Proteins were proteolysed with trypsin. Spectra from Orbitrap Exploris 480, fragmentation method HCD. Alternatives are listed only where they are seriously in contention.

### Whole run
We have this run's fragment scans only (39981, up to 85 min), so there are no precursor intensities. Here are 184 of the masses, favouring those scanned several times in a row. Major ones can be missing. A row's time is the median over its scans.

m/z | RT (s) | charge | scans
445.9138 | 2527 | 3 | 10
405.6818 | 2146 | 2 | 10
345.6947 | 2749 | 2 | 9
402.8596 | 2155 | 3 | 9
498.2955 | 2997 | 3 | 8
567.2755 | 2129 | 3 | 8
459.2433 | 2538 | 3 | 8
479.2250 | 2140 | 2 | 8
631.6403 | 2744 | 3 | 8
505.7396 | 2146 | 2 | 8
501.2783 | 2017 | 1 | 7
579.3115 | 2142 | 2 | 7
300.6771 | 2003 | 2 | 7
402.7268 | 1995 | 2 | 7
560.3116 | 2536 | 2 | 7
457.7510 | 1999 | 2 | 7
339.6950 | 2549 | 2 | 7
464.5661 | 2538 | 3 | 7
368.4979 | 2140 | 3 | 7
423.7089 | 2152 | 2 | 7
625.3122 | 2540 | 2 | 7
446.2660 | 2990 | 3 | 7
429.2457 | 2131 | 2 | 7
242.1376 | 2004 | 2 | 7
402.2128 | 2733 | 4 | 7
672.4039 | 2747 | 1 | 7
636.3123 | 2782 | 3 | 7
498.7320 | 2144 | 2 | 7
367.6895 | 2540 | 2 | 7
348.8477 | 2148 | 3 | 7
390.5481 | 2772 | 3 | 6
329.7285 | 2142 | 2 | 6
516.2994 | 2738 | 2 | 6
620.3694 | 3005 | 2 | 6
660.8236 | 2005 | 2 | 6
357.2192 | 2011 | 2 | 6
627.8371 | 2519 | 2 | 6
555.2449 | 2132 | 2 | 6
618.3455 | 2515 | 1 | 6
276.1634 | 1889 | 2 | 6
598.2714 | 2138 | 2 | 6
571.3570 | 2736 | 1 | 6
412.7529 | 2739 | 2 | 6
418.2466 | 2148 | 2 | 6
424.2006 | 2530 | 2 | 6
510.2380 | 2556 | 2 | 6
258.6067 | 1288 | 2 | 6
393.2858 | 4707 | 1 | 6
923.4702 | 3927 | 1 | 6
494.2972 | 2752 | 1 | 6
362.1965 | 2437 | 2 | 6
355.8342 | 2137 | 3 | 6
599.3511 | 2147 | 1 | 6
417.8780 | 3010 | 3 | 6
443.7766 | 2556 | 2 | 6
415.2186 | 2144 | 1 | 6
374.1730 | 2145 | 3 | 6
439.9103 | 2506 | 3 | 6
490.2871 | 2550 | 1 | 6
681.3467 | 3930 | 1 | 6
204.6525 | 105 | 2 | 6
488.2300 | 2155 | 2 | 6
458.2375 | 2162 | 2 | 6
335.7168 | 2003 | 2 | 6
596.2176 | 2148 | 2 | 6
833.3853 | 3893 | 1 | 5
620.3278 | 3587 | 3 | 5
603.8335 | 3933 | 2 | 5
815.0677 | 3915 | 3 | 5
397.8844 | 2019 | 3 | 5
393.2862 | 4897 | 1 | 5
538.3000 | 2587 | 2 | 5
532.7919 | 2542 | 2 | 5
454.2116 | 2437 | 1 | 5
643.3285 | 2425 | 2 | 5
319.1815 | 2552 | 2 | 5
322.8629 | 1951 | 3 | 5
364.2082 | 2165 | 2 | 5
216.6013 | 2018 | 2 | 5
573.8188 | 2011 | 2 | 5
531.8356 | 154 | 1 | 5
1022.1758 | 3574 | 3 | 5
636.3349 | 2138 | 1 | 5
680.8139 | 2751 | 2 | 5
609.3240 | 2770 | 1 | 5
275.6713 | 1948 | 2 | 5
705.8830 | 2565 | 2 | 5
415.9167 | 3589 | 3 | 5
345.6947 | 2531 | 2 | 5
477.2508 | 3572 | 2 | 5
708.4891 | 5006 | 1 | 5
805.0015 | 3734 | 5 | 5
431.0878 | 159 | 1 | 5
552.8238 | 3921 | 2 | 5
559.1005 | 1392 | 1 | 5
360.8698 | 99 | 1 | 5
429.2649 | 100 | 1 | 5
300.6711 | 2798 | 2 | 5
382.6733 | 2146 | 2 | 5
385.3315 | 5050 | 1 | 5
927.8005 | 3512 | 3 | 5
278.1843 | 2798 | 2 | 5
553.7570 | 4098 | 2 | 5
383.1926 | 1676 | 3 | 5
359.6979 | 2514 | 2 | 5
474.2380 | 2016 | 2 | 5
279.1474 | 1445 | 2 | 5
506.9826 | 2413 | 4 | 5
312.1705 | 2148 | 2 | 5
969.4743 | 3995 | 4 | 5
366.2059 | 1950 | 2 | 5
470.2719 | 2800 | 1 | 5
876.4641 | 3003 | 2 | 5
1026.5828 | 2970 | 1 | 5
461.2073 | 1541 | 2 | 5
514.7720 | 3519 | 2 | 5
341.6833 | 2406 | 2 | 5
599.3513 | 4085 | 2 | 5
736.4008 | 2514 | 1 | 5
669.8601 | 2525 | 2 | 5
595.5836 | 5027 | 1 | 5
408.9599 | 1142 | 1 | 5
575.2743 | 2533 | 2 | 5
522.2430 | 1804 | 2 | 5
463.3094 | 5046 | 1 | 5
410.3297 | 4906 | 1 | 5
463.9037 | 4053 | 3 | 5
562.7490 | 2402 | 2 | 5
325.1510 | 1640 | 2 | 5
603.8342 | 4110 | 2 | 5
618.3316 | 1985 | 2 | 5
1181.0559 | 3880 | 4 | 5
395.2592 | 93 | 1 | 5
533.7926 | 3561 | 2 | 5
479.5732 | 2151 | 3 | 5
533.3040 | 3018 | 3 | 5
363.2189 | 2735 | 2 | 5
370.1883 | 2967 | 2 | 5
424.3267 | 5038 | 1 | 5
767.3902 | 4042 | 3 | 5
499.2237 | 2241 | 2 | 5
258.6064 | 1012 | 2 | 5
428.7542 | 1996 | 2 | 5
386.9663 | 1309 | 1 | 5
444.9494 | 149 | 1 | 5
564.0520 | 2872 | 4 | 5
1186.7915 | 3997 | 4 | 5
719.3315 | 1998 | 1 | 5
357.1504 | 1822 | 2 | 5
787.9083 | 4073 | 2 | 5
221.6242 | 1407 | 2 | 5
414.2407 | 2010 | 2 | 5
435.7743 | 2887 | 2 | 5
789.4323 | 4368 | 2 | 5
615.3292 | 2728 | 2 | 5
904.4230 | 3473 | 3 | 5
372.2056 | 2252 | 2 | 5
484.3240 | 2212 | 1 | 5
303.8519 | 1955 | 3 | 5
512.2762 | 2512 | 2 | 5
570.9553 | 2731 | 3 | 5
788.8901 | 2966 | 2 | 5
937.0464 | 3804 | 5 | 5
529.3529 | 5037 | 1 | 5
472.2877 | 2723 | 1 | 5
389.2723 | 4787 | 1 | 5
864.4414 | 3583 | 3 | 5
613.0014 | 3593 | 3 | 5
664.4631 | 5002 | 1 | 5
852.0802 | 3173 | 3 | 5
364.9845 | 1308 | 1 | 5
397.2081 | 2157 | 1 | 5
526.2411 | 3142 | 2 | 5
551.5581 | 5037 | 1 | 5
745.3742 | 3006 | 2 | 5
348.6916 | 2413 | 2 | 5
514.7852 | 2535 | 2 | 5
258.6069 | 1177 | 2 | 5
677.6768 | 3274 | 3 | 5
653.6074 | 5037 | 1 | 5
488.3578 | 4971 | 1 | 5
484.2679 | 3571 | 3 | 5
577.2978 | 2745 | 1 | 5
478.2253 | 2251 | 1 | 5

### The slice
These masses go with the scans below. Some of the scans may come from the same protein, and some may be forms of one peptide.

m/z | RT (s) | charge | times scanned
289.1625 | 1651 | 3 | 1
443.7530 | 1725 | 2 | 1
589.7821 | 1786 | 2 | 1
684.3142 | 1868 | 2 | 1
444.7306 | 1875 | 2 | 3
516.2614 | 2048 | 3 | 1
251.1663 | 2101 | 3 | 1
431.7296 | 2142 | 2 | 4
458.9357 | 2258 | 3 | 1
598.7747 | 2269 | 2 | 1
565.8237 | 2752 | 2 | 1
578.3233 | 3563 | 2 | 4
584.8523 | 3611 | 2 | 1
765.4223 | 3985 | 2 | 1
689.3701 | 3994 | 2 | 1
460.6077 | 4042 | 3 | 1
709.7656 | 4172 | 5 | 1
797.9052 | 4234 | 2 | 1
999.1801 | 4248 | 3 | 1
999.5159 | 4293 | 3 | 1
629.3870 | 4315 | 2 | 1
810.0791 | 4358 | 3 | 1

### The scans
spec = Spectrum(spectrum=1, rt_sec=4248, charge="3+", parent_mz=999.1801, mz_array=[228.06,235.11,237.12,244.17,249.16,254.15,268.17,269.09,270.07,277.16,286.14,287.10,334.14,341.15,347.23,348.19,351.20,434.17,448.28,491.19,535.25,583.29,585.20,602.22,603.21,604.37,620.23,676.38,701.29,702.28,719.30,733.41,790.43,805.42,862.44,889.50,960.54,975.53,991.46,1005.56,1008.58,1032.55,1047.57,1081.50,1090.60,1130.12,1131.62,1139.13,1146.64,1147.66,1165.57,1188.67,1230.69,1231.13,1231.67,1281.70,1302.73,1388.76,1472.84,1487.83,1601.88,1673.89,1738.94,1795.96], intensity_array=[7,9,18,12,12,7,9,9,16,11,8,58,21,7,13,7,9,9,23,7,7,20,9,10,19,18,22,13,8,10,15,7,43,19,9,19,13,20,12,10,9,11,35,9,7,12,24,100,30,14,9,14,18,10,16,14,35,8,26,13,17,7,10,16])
Interpretation: NGDFGEVPGITLGHEGVGVVTAVGEGVTSLK [very high]
Peak labels:
* 254.15 = int(VPG)
* 268.17 = int(PGI)
* 269.09 = b(3)-H2O+
* 270.07 = b(3)-NH3+
* 286.14 = int(GEV)
* 287.10 = b(3)+
* 334.14 = int(FGE)
* 347.23 = y(3)+
* 434.17 = b(4)+
* 448.28 = y(4)+
* 491.19 = b(5)+
* 602.22 = b(6)-H2O+
* 603.21 = b(6)-NH3+
* 604.37 = y(6)+
* 620.23 = b(6)+
* 701.29 = b(7)-H2O+
* 702.28 = b(7)-NH3+
* 719.30 = b(7)+
* 733.41 = y(7)+
* 790.43 = y(8)+
* 889.50 = y(9)+
* 960.54 = y(10)+
* 1005.56 = y(21)++
* 1090.60 = y(23)++
* 1130.12 = y(24)-H2O++
* 1139.13 = y(24)++
* 1188.67 = y(25)++
* 1281.70 = y(27)++
* 1472.84 = y(16)+
* 1601.88 = y(17)+
* 1738.94 = y(18)+
* 1795.96 = y(19)+

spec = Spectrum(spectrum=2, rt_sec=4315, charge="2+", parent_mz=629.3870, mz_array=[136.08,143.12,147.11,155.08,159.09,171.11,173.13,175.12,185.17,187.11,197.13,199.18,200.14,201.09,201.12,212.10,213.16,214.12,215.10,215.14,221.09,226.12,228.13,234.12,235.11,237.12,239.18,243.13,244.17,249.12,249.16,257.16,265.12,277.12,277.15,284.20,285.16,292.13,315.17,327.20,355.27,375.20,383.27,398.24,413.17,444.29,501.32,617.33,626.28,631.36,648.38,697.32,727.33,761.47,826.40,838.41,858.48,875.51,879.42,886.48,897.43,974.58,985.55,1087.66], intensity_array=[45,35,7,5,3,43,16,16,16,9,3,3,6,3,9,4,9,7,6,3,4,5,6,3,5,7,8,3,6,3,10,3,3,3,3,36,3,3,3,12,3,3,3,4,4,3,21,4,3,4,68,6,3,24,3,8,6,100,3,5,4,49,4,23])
Interpretation: AVLVNIFGGIVR [very high]
Peak labels:
* 143.12 = a(2)+
* 171.11 = b(2)+
* 175.12 = y(1)+
* 185.17 = int(VL-CO)
* 200.14 = int(NI-CO)
* 213.16 = int(VL)
* 214.12 = int(VN)
* 228.13 = int(NI)
* 257.16 = y(2)-NH3+
* 284.20 = b(3)+
* 327.20 = int(LVN)
* 355.27 = a(4)+
* 375.20 = int(NIF)
* 383.27 = b(4)+
* 444.29 = y(4)+
* 501.32 = y(5)+
* 631.36 = y(6)-NH3+
* 648.38 = y(6)+
* 761.47 = y(7)+
* 858.48 = y(8)-NH3+
* 875.51 = y(8)+
* 974.58 = y(9)+
* 1087.66 = y(10)+

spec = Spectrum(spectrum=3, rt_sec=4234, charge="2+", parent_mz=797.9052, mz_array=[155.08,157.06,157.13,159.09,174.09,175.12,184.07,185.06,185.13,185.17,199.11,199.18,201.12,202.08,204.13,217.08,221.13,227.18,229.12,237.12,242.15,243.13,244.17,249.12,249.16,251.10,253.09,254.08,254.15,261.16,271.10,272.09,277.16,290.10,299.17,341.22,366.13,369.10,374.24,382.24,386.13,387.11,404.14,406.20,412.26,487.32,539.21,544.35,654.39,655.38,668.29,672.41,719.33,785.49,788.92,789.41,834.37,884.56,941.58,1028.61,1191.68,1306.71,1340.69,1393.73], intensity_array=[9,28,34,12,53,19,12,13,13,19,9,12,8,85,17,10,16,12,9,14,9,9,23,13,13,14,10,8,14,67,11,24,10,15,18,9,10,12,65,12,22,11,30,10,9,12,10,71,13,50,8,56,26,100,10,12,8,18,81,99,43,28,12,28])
Interpretation: NSSDYSGVIQGLLGGK [very high]
Peak labels:
* 174.09 = a(2)+
* 184.07 = b(2)-H2O+
* 185.06 = b(2)-NH3+
* 199.18 = int(LL-CO)
* 202.08 = b(2)+
* 204.13 = y(2)+
* 227.18 = int(LL)
* 242.15 = int(IQ)
* 251.10 = int(YS)
* 261.16 = y(3)+
* 271.10 = b(3)-H2O+
* 272.09 = b(3)-NH3+
* 290.10 = int(SSD)
* 299.17 = int(IQG)
* 341.22 = int(VIQ)
* 366.13 = int(SDY)
* 374.24 = y(4)+
* 386.13 = b(4)-H2O+
* 387.11 = b(4)-NH3+
* 404.14 = b(4)+
* 412.26 = int(IQGL)
* 487.32 = y(5)+
* 544.35 = y(6)+
* 655.38 = y(7)-NH3+
* 672.41 = y(7)+
* 785.49 = y(8)+
* 884.56 = y(9)+
* 941.58 = y(10)+
* 1028.61 = y(11)+
* 1191.68 = y(12)+
* 1306.71 = y(13)+
* 1393.73 = y(14)+

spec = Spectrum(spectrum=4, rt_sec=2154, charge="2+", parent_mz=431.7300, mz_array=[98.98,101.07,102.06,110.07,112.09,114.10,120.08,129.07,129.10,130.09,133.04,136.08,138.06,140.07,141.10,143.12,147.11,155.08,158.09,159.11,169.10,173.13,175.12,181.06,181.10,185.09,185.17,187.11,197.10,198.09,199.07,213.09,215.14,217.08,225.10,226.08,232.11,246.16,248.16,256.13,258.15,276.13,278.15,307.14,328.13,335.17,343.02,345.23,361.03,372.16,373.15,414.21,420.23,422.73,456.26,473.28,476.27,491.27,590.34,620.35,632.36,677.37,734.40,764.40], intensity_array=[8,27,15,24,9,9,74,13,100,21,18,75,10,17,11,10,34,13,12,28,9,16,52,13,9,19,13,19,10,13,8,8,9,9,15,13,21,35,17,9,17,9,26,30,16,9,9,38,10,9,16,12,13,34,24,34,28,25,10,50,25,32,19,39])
Interpretation: QNFQVAR [very high]
Peak labels:
* 101.07 = a(1)+
* 112.09 = imm. R-NH3
* 120.08 = imm. F
* 158.09 = y(1)-NH3+
* 175.12 = y(1)+
* 225.10 = b(2)-H2O+
* 226.08 = b(2)-NH3+
* 246.16 = y(2)+
* 345.23 = y(3)+
* 373.15 = b(3)-NH3+
* 422.73 = parent-H2O++
* 456.26 = y(4)-NH3+
* 473.28 = y(4)+
* 620.35 = y(5)+
* 734.40 = y(6)+

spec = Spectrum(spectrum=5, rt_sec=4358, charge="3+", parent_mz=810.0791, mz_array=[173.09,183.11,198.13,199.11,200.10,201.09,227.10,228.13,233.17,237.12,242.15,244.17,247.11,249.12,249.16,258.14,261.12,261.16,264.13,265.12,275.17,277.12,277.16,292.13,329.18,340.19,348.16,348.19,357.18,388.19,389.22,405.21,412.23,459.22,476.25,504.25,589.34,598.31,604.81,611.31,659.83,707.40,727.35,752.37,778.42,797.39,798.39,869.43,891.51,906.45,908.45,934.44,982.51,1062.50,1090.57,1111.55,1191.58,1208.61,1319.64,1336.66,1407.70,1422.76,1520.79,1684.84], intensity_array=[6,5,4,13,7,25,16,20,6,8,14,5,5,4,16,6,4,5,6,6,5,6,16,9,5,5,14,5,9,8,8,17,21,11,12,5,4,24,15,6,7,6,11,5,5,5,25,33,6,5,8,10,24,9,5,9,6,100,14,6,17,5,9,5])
Interpretation: GVAEFLQYLAQPEIAAEWHQK [very high]
Peak labels:
* 173.09 = int(AE-CO)
* 199.11 = int(PE-CO)
* 200.10 = int(AQ)
* 201.09 = int(AE)
* 227.10 = int(PE)
* 228.13 = b(3)+
* 233.17 = int(FL-CO)
* 242.15 = int(LQ)
* 249.12 = int(EF-CO)
* 249.16 = int(YL-CO)
* 258.14 = y(2)-NH3+
* 261.16 = int(FL)
* 264.13 = int(QY-CO)
* 275.17 = y(2)+
* 277.12 = int(EF)
* 277.16 = int(YL)
* 292.13 = int(QY)
* 329.18 = a(4)+
* 340.19 = int(PEI)
* 348.16 = int(AEF)
* 348.19 = int(YLA)
* 357.18 = b(4)+
* 389.22 = int(FLQ)
* 405.21 = int(LQY)
* 412.23 = y(3)+
* 476.25 = a(5)+
* 504.25 = b(5)+
* 598.31 = y(4)+
* 604.81 = y(10)++
* 611.31 = int(PEIAAE)
* 659.83 = y(11)-H2O++
* 727.35 = y(5)+
* 798.39 = y(6)+
* 869.43 = y(7)+
* 906.45 = y(15)++
* 908.45 = b(8)+
* 982.51 = y(8)+
* 1111.55 = y(9)+
* 1191.58 = y(10)-NH3+
* 1208.61 = y(10)+
* 1319.64 = y(11)-NH3+
* 1336.66 = y(11)+
* 1407.70 = y(12)+
* 1520.79 = y(13)+

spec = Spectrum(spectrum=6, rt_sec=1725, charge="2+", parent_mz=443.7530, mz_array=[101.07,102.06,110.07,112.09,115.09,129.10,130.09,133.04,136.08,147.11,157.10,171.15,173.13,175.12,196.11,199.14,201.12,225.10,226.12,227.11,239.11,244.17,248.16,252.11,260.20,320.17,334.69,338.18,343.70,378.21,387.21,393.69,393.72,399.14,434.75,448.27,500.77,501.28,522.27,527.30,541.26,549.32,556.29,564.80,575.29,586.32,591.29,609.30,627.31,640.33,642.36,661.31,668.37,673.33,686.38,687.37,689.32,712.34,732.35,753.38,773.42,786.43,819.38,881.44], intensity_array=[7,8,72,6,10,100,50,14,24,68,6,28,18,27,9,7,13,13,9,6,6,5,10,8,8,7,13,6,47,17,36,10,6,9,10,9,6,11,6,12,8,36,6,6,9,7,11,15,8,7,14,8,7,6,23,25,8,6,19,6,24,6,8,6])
Interpretation: LSHTSTLK [very high]
Peak labels:
* 110.07 = imm. H
* 129.10 = y(1)-H2O+
* 130.09 = y(1)-NH3+
* 147.11 = y(1)+
* 173.13 = a(2)+
* 201.12 = b(2)+
* 225.10 = int(SH)
* 239.11 = int(HT)
* 260.20 = y(2)+
* 320.17 = b(3)-H2O+
* 334.69 = y(6)-H2O++
* 338.18 = b(3)+
* 343.70 = y(6)++
* 378.21 = y(7)-H2O++
* 387.21 = y(7)++
* 434.75 = parent-H2O++
* 448.27 = y(4)+
* 549.32 = y(5)+
* 609.30 = b(6)-H2O+
* 627.31 = b(6)+
* 668.37 = y(6)-H2O+
* 686.38 = y(6)+
* 773.42 = y(7)+

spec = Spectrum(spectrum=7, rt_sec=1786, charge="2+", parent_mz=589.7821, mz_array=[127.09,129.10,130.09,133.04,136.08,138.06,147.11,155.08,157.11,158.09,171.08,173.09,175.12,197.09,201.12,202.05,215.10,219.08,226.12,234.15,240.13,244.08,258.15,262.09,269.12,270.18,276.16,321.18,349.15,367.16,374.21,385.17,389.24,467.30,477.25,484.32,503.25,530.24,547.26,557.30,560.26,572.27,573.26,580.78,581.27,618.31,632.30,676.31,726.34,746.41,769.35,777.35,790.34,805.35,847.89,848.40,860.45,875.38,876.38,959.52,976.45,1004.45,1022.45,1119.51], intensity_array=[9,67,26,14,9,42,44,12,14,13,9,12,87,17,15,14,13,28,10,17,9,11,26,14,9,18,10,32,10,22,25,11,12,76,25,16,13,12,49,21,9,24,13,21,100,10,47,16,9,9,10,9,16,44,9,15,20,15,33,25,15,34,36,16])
Interpretation: RFQDEEAQR [very high]
Peak labels:
* 157.11 = y(1)-H2O+
* 158.09 = y(1)-NH3+
* 175.12 = y(1)+
* 374.21 = y(3)+
* 503.25 = y(4)+
* 530.24 = b(4)-NH3+
* 547.26 = b(4)+
* 580.78 = parent-H2O++
* 581.27 = parent-NH3++
* 632.30 = y(5)+
* 676.31 = b(5)+
* 777.35 = a(6)+
* 805.35 = b(6)+
* 875.38 = y(7)+
* 876.38 = b(7)+
* 976.45 = a(8)+
* 1004.45 = b(8)+
* 1022.45 = y(8)+

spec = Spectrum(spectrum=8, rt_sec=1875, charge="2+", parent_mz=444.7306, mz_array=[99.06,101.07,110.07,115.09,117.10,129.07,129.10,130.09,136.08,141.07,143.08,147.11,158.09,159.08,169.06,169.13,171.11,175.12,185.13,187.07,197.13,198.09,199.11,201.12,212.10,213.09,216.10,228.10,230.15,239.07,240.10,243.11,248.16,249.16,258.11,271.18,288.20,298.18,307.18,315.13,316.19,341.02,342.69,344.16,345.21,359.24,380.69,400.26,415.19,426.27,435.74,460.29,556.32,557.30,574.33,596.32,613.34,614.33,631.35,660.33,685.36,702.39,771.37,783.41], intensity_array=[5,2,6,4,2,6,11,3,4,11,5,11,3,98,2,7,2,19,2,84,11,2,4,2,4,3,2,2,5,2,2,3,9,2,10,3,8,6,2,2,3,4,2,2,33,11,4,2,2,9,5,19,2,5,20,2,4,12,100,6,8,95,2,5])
Interpretation: DAAGNTALR [very high]
Peak labels:
* 101.07 = int(AG-CO)
* 115.09 = int(AA-CO)
* 129.07 = int(AG)
* 143.08 = int(AA)
* 158.09 = y(1)-NH3+
* 159.08 = a(2)+
* 169.06 = b(2)-H2O+
* 175.12 = y(1)+
* 185.13 = int(AL)
* 187.07 = b(2)+
* 198.09 = int(NT-H2O)
* 216.10 = int(NT)
* 240.10 = b(3)-H2O+
* 243.11 = int(AGN)
* 258.11 = b(3)+
* 271.18 = y(2)-NH3+
* 288.20 = y(2)+
* 307.18 = y(6)-H2O++
* 315.13 = b(4)+
* 342.69 = y(7)-H2O++
* 344.16 = int(AGNT)
* 359.24 = y(3)+
* 460.29 = y(4)+
* 556.32 = y(5)-H2O+
* 557.30 = y(5)-NH3+
* 574.33 = y(5)+
* 613.34 = y(6)-H2O+
* 614.33 = y(6)-NH3+
* 631.35 = y(6)+
* 685.36 = y(7)-NH3+
* 702.39 = y(7)+

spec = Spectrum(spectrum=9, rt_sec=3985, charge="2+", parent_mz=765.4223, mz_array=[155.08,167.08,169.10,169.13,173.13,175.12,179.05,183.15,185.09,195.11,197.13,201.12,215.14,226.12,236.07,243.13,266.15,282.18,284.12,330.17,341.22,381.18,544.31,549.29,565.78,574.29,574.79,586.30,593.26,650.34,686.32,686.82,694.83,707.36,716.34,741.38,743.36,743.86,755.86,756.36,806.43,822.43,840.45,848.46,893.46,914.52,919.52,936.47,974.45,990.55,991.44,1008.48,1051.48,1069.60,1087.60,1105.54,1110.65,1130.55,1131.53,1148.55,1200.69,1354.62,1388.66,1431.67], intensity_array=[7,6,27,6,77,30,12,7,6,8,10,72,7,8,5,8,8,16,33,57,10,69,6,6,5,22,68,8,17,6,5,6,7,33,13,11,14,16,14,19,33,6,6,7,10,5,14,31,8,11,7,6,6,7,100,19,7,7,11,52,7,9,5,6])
Interpretation: SLELPAIVGTSDVTK [very high]
Peak labels:
* 173.13 = a(2)+
* 201.12 = b(2)+
* 282.18 = int(LPA)
* 330.17 = b(3)+
* 341.22 = int(AIVG)
* 544.31 = y(11)++
* 549.29 = y(5)+
* 650.34 = y(6)+
* 707.36 = y(7)+
* 806.43 = y(8)+
* 919.52 = y(9)+
* 990.55 = y(10)+
* 1069.60 = y(11)-H2O+
* 1087.60 = y(11)+
* 1200.69 = y(12)+

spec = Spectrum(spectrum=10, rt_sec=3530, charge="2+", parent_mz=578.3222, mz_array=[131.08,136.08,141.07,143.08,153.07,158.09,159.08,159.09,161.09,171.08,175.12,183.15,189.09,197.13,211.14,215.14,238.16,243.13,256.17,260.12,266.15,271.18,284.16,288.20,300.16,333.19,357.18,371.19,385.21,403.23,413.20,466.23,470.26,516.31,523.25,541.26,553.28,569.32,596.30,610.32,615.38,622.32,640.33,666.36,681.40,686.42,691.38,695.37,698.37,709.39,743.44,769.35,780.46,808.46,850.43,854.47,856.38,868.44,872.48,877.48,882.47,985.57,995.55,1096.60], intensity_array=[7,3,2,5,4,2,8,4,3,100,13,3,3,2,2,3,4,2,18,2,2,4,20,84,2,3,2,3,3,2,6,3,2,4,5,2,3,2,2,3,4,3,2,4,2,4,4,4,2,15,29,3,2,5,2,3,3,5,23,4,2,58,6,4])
Interpretation: DPLSQVIDIR [very high]
Peak labels:
* 158.09 = y(1)-NH3+
* 175.12 = y(1)+
* 271.18 = y(2)-NH3+
* 288.20 = y(2)+
* 385.21 = a(4)+
* 403.23 = y(3)+
* 413.20 = b(4)+
* 516.31 = y(4)+
* 523.25 = b(5)-H2O+
* 541.26 = b(5)+
* 569.32 = parent-H2O++
* 615.38 = y(5)+
* 622.32 = b(6)-H2O+
* 640.33 = b(6)+
* 743.44 = y(6)+
* 850.43 = b(8)-H2O+
* 868.44 = b(8)+

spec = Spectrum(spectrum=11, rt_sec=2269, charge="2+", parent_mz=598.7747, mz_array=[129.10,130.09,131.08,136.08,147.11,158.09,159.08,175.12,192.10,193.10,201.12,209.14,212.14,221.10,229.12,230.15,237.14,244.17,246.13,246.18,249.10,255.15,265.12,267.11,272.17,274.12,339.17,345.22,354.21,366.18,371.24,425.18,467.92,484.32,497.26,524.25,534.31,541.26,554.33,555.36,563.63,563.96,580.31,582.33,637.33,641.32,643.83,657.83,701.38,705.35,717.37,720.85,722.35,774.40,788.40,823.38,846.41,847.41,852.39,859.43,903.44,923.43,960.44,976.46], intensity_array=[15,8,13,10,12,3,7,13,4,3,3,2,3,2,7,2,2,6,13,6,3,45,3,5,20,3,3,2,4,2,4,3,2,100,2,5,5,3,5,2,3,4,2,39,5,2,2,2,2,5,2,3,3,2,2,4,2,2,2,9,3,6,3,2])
Interpretation: C[Carbamidomethyl]IAM[Oxidation]GTSDGLR [high]
Peak labels:
* 158.09 = y(1)-NH3+
* 175.12 = y(1)+
* 246.13 = a(2)+
* 274.12 = b(2)+
* 345.22 = y(3)+
* 705.35 = y(7)+
* 788.40 = y(8)-CH4SO+
* 852.39 = y(8)+
* 859.43 = y(9)-CH4SO+
* 923.43 = y(9)+

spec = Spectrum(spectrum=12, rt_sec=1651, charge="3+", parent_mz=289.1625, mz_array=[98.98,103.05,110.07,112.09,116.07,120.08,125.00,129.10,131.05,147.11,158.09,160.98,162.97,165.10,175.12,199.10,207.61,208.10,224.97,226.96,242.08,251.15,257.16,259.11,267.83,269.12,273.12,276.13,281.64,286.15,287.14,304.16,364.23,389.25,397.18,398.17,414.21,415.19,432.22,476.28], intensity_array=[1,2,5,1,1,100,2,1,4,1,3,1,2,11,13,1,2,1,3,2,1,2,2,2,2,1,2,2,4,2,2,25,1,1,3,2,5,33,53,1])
Interpretation: HLIAM[Oxidation]HK [low]
Peak labels:
* 110.07 = imm. H
* 129.10 = y(1)-H2O+
* 147.11 = y(1)+
* 251.15 = b(2)+
* 267.83 = parent-CH4SO+++
* 364.23 = b(3)+

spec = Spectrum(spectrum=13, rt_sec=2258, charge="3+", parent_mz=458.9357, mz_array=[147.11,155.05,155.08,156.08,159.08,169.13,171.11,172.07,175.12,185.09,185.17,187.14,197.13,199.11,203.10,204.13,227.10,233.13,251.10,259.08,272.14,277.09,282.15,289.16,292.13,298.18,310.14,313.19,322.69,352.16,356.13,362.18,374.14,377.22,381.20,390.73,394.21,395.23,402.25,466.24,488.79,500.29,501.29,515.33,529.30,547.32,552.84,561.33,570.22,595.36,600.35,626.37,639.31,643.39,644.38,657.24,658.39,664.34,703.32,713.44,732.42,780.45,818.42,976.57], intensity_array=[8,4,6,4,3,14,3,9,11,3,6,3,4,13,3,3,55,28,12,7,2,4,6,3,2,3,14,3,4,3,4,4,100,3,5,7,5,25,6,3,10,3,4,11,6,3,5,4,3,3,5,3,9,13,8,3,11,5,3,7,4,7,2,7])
Interpretation: unidentified

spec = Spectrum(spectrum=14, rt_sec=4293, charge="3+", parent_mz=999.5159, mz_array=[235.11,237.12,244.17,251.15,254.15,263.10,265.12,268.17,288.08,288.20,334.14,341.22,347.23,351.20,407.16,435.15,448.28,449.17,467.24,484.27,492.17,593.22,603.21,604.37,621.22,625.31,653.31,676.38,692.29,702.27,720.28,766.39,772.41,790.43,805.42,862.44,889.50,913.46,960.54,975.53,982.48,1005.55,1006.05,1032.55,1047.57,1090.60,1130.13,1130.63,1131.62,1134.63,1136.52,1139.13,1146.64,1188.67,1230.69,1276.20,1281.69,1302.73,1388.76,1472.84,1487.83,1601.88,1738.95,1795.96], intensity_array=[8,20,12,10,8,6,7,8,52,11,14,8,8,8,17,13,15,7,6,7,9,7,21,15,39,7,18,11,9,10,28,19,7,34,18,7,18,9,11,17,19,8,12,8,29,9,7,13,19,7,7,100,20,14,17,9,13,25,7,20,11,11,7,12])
Compared with scan 1, the neutral mass is about 1.01 Da heavier. The peaks in common include scan 1's y(17)+, y(18)+, y(19)+, y(21)++, y(23)++, y(24)++, y(25)++ and y(27)++.
Interpretation: N[Deamidated]GDFGEVPGITLGHEGVGVVTAVGEGVTSLK [very high]
Peak labels:
* 235.11 = int(DF-CO)
* 254.15 = int(VPG)
* 263.10 = int(DF)
* 268.17 = int(PGI)
* 288.08 = b(3)+
* 334.14 = int(FGE)
* 347.23 = y(3)+
* 407.16 = a(4)+
* 435.15 = b(4)+
* 448.28 = y(4)+
* 449.17 = int(DFGE)
* 492.17 = b(5)+
* 593.22 = a(6)+
* 603.21 = b(6)-H2O+
* 604.37 = y(6)+
* 621.22 = b(6)+
* 692.29 = a(7)+
* 702.27 = b(7)-H2O+
* 720.28 = b(7)+
* 772.41 = y(8)-H2O+
* 790.43 = y(8)+
* 889.50 = y(9)+
* 960.54 = y(10)+
* 1005.55 = y(21)++
* 1006.05 = y(21)++ isotope
* 1090.60 = y(23)++
* 1130.13 = y(24)-H2O++
* 1130.63 = y(24)-H2O++ isotope
* 1139.13 = y(24)++
* 1188.67 = y(25)++
* 1281.69 = y(27)++
* 1472.84 = y(16)+
* 1601.88 = y(17)+
* 1738.95 = y(18)+
* 1795.96 = y(19)+

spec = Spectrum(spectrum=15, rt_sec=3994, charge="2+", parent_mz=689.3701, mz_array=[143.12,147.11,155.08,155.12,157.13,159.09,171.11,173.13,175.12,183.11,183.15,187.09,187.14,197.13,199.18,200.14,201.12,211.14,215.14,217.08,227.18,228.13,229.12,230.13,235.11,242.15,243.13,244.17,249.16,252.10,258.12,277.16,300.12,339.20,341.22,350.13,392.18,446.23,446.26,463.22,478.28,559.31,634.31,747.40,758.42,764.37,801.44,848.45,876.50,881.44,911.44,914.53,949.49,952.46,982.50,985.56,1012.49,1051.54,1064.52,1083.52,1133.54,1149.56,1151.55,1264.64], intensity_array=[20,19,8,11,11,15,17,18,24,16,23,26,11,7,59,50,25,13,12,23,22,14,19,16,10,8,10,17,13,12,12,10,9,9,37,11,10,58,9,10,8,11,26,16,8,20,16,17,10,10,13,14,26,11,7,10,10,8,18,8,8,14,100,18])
Interpretation: IDYALLEIPSDK selected as M+1 [very high]
Peak labels:
* 147.11 = y(1)+
* 201.12 = a(2)+
* 229.12 = b(2)+
* 392.18 = b(3)+
* 446.23 = y(4)+
* 463.22 = b(4)+
* 559.31 = y(5)+
* 801.44 = y(7)+
* 914.53 = y(8)+
* 985.56 = y(9)+
Probable co-eluting peptide: ILSDTTLWLC[Carbamidomethyl]R (2+, m/z 689.36): y(1)+ 175.12, b(2)+ 227.18, y(4)+ 634.31, y(5)+ 747.40, y(6)+ 848.45, y(7)+ 949.49, y(8)+ 1064.52, y(9)+ 1151.55, y(10)+ 1264.64

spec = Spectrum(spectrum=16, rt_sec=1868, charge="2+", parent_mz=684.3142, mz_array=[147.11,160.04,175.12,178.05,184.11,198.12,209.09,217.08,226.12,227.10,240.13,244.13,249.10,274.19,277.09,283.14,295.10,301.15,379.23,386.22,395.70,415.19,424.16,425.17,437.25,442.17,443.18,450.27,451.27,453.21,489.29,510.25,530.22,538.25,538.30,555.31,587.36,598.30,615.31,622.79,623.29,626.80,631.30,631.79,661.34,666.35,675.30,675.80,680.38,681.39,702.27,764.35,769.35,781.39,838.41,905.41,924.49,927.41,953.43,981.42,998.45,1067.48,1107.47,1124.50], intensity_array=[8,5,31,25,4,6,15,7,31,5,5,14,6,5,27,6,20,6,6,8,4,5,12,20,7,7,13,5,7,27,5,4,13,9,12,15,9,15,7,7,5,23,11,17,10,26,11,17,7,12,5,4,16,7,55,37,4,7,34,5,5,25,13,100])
Interpretation: DKGNDGDQTYVR [very high]
Peak labels:
* 175.12 = y(1)+
* 226.12 = b(2)-H2O+
* 227.10 = b(2)-NH3+
* 244.13 = b(2)+
* 274.19 = y(2)+
* 283.14 = b(3)-H2O+
* 301.15 = b(3)+
* 437.25 = y(3)+
* 530.22 = b(5)+
* 538.30 = y(4)+
* 626.80 = y(11)++
* 666.35 = y(5)+
* 675.30 = parent-H2O++
* 675.80 = parent-NH3++
* 702.27 = b(7)+
* 781.39 = y(6)+
* 838.41 = y(7)+
* 953.43 = y(8)+
* 1067.48 = y(9)+
* 1107.47 = y(10)-NH3+
* 1124.50 = y(10)+

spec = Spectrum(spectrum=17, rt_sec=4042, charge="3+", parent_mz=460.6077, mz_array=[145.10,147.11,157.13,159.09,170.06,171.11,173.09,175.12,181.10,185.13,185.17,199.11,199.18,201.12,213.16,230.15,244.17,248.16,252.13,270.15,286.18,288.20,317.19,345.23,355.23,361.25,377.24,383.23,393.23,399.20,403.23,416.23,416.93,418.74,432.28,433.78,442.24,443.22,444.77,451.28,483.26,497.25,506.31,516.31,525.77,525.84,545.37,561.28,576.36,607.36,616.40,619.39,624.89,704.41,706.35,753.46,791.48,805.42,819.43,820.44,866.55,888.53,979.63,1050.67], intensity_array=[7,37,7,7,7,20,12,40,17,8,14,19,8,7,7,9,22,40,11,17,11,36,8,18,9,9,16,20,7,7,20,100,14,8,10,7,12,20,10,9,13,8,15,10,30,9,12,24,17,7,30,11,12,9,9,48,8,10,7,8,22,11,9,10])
Interpretation: MPTALIHALALTK [very high]
Peak labels:
* 147.11 = y(1)+
* 230.15 = y(2)-H2O+
* 248.16 = y(2)+
* 252.13 = int(PTA-H2O)
* 270.15 = int(PTA)
* 286.18 = int(TAL)
* 361.25 = y(3)+
* 377.24 = y(7)++
* 383.23 = int(PTAL)
* 393.23 = int(HALA)
* 416.93 = y(12)+++
* 432.28 = y(4)+
* 433.78 = y(8)++
* 525.84 = y(10)++
* 545.37 = y(5)+
* 576.36 = y(11)++
* 616.40 = y(6)+
* 624.89 = y(12)++
* 753.46 = y(7)+
* 866.55 = y(8)+
* 979.63 = y(9)+
* 1050.67 = y(10)+

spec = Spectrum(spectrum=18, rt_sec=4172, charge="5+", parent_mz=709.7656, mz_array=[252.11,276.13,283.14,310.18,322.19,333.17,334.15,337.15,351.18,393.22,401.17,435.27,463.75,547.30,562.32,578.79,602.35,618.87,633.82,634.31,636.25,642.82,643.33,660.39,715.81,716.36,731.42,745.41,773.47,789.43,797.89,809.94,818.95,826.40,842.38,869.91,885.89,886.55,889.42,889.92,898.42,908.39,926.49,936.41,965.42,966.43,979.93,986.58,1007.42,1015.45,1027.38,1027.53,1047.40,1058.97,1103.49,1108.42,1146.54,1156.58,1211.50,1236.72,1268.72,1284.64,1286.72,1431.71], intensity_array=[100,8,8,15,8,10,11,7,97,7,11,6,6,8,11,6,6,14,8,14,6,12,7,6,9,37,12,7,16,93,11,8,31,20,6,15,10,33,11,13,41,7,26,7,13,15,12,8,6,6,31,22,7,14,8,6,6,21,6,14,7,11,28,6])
Interpretation: NHVPVLAIAAHIPSSEIGSGYFQETHPQELFR [very high]
Peak labels:
* 252.11 = b(2)+
* 276.13 = int(FQ)
* 322.19 = y(2)+
* 333.17 = b(3)-H2O+
* 334.15 = b(3)-NH3+
* 351.18 = b(3)+
* 393.22 = int(IAAH)
* 401.17 = int(PSSE)
* 435.27 = y(3)+
* 463.75 = y(7)++
* 547.30 = b(5)+
* 562.32 = b(11)++
* 578.79 = y(9)++
* 618.87 = b(12)++
* 633.82 = y(10)-H2O++
* 634.31 = y(10)-NH3++
* 642.82 = y(10)++
* 660.39 = b(6)+
* 716.36 = y(11)++
* 731.42 = b(7)+
* 789.43 = y(6)+
* 797.89 = y(12)++
* 809.94 = b(16)-H2O++
* 818.95 = b(16)++
* 826.40 = y(13)++
* 869.91 = y(14)++
* 889.42 = y(15)-H2O++
* 889.92 = y(15)-NH3++
* 898.42 = y(15)++
* 926.49 = y(7)+
* 986.58 = b(10)+
* 1027.53 = y(8)+
* 1146.54 = y(20)-NH3++
* 1156.58 = y(9)+
* 1236.72 = b(12)+
* 1284.64 = y(10)+
* 1431.71 = y(11)+

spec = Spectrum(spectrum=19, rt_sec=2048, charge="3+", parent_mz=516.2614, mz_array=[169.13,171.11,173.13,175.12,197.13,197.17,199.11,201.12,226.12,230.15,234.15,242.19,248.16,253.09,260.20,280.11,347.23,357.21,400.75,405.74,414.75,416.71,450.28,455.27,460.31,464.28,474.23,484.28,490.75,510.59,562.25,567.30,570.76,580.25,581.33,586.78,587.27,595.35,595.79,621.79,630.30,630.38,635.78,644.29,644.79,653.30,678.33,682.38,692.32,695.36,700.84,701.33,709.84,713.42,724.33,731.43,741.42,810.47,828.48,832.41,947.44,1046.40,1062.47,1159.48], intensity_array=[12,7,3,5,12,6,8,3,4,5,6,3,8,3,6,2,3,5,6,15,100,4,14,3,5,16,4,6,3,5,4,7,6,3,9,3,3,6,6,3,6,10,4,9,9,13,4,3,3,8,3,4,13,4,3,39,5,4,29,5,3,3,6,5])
Interpretation: KLDKDDHQC[Carbamidomethyl]FIK [very high]
Peak labels:
* 242.19 = b(2)+
* 260.20 = y(2)+
* 357.21 = b(3)+
* 416.71 = y(6)++
* 474.23 = y(7)++
* 490.75 = b(8)++
* 510.59 = parent-NH3+++
* 562.25 = b(9)-NH3++
* 567.30 = y(4)+
* 570.76 = b(9)++
* 586.78 = y(9)-H2O++
* 587.27 = y(9)-NH3++
* 595.79 = y(9)++
* 635.78 = b(10)-NH3++
* 644.29 = b(10)++
* 644.79 = b(10)++ isotope
* 653.30 = y(10)++
* 678.33 = y(5)-NH3+
* 692.32 = b(11)-NH3++
* 695.36 = y(5)+
* 700.84 = b(11)++
* 701.33 = y(11)-NH3++
* 709.84 = y(11)++
* 832.41 = y(6)+
* 947.44 = y(7)+
* 1062.47 = y(8)+

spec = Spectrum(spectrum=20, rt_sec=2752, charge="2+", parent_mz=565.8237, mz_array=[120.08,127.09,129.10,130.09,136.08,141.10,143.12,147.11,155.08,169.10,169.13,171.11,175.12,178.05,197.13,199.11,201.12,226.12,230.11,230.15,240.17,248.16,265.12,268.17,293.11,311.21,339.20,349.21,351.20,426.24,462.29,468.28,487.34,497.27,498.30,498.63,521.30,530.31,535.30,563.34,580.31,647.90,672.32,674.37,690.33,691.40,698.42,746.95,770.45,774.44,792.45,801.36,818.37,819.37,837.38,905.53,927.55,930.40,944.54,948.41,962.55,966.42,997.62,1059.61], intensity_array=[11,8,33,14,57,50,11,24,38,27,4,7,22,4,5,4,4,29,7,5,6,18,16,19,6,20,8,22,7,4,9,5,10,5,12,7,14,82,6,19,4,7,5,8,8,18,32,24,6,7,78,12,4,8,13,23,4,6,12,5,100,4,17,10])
Interpretation: APGLTQTLTTK [very high]
Peak labels:
* 127.09 = int(PG-CO)
* 129.10 = y(1)-H2O+
* 130.09 = y(1)-NH3+
* 141.10 = a(2)+
* 143.12 = int(GL-CO)
* 147.11 = y(1)+
* 155.08 = int(PG)
* 169.10 = b(2)+
* 171.11 = int(GL)
* 226.12 = b(3)+
* 230.11 = int(TQ)
* 230.15 = y(2)-H2O+
* 248.16 = y(2)+
* 268.17 = int(PGL)
* 311.21 = a(4)+
* 339.20 = b(4)+
* 349.21 = y(3)+
* 462.29 = y(4)+
* 497.27 = int(PGLTQ)
* 521.30 = y(10)-H2O++
* 530.31 = y(10)++
* 563.34 = y(5)+
* 674.37 = y(6)-NH3+
* 691.40 = y(6)+
* 774.44 = y(7)-H2O+
* 792.45 = y(7)+
* 905.53 = y(8)+
* 944.54 = y(9)-H2O+
* 962.55 = y(9)+
* 1059.61 = y(10)+

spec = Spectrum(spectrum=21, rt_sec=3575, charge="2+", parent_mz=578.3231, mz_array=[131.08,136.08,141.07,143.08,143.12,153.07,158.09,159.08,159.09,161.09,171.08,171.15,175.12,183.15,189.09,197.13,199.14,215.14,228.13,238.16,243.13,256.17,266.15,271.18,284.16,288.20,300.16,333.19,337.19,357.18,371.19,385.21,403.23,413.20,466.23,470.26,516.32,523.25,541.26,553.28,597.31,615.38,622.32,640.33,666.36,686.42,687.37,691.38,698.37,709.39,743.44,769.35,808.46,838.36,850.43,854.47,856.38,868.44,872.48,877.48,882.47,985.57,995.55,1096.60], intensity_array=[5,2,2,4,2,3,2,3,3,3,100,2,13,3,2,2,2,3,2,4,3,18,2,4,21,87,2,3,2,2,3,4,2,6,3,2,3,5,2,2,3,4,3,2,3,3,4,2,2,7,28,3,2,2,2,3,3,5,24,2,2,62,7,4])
The same precursor as scan 10. Recurring here: that scan's b(6)+, b(8)+, y(1)+, y(2)+, y(3)+, y(4)+, y(5)+ and y(6)+.
Interpretation: DPLSQVIDIR [very high]
Peak labels:
* 158.09 = y(1)-NH3+
* 175.12 = y(1)+
* 271.18 = y(2)-NH3+
* 288.20 = y(2)+
* 385.21 = a(4)+
* 403.23 = y(3)+
* 413.20 = b(4)+
* 516.32 = y(4)+
* 523.25 = b(5)-H2O+
* 541.26 = b(5)+
* 615.38 = y(5)+
* 622.32 = b(6)-H2O+
* 640.33 = b(6)+
* 743.44 = y(6)+
* 850.43 = b(8)-H2O+
* 868.44 = b(8)+

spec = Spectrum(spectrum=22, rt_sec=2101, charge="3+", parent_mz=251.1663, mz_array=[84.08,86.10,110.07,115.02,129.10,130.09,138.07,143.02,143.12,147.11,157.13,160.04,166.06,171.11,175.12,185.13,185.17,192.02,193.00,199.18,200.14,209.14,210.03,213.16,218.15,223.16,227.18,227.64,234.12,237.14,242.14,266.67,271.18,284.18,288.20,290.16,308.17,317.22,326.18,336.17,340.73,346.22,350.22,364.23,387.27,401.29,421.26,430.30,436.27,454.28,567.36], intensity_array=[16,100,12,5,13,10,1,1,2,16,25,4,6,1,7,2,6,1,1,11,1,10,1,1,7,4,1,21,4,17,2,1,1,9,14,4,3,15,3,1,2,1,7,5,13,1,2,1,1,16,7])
Interpretation: ALLHVAK [very high]
Peak labels:
* 84.08 = imm. K-NH3
* 86.10 = imm. L/I
* 110.07 = imm. H
* 129.10 = y(1)-H2O+
* 130.09 = y(1)-NH3+
* 143.12 = int(VA-CO)
* 147.11 = y(1)+
* 157.13 = a(2)+
* 171.11 = int(VA)
* 185.13 = b(2)+
* 199.18 = int(LL-CO)
* 200.14 = y(2)-H2O+
* 209.14 = int(HV-CO)
* 218.15 = y(2)+
* 227.18 = int(LL)
* 227.64 = y(4)++
* 237.14 = int(HV)
* 284.18 = y(5)++
* 308.17 = int(HVA)
* 317.22 = y(3)+
* 340.73 = y(6)++
* 350.22 = int(LHV)
* 364.23 = int(LLH)
* 421.26 = int(LHVA)
* 436.27 = y(4)-H2O+
* 454.28 = y(4)+
* 567.36 = y(5)+

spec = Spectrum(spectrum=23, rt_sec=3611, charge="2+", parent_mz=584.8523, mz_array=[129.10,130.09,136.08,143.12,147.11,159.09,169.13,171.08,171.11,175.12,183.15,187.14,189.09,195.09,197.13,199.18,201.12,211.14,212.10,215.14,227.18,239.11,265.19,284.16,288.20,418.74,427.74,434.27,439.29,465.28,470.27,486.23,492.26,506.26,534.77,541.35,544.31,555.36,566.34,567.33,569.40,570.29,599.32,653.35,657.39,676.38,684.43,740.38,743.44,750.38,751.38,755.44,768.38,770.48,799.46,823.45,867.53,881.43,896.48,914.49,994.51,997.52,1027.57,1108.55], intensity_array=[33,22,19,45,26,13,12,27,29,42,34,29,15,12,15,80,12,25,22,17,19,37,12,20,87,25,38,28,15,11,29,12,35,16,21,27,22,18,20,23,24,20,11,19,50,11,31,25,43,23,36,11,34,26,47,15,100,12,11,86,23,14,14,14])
Interpretation: STIPLLAATGPK [very high]
Peak labels:
* 129.10 = y(1)-H2O+
* 130.09 = y(1)-NH3+
* 147.11 = y(1)+
* 171.08 = b(2)-H2O+
* 189.09 = b(2)+
* 284.16 = b(3)-H2O+
* 434.27 = y(9)++
* 544.31 = y(6)+
* 657.39 = y(7)+
* 770.48 = y(8)+
* 867.53 = y(9)+

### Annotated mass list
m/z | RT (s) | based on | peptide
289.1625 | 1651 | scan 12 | HLIAM[Oxidation]HK (only a guess)
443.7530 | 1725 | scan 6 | LSHTSTLK
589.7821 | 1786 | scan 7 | RFQDEEAQR
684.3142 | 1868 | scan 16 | DKGNDGDQTYVR
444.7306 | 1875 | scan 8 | DAAGNTALR
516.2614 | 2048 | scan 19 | KLDKDDHQC[Carbamidomethyl]FIK
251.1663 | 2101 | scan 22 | ALLHVAK
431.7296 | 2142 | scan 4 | QNFQVAR
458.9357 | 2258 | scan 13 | unknown
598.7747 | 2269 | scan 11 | C[Carbamidomethyl]IAM[Oxidation]GTSDGLR
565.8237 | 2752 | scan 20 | APGLTQTLTTK
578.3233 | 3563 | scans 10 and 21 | DPLSQVIDIR
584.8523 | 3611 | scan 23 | STIPLLAATGPK
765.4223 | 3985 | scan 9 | SLELPAIVGTSDVTK
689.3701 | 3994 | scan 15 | IDYALLEIPSDK selected as M+1
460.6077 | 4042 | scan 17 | MPTALIHALALTK
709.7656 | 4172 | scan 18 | NHVPVLAIAAHIPSSEIGSGYFQETHPQELFR
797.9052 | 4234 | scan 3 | NSSDYSGVIQGLLGGK
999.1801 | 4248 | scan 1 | NGDFGEVPGITLGHEGVGVVTAVGEGVTSLK
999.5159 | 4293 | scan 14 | N[Deamidated]GDFGEVPGITLGHEGVGVVTAVGEGVTSLK
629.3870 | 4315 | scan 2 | AVLVNIFGGIVR
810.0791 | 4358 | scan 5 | GVAEFLQYLAQPEIAAEWHQK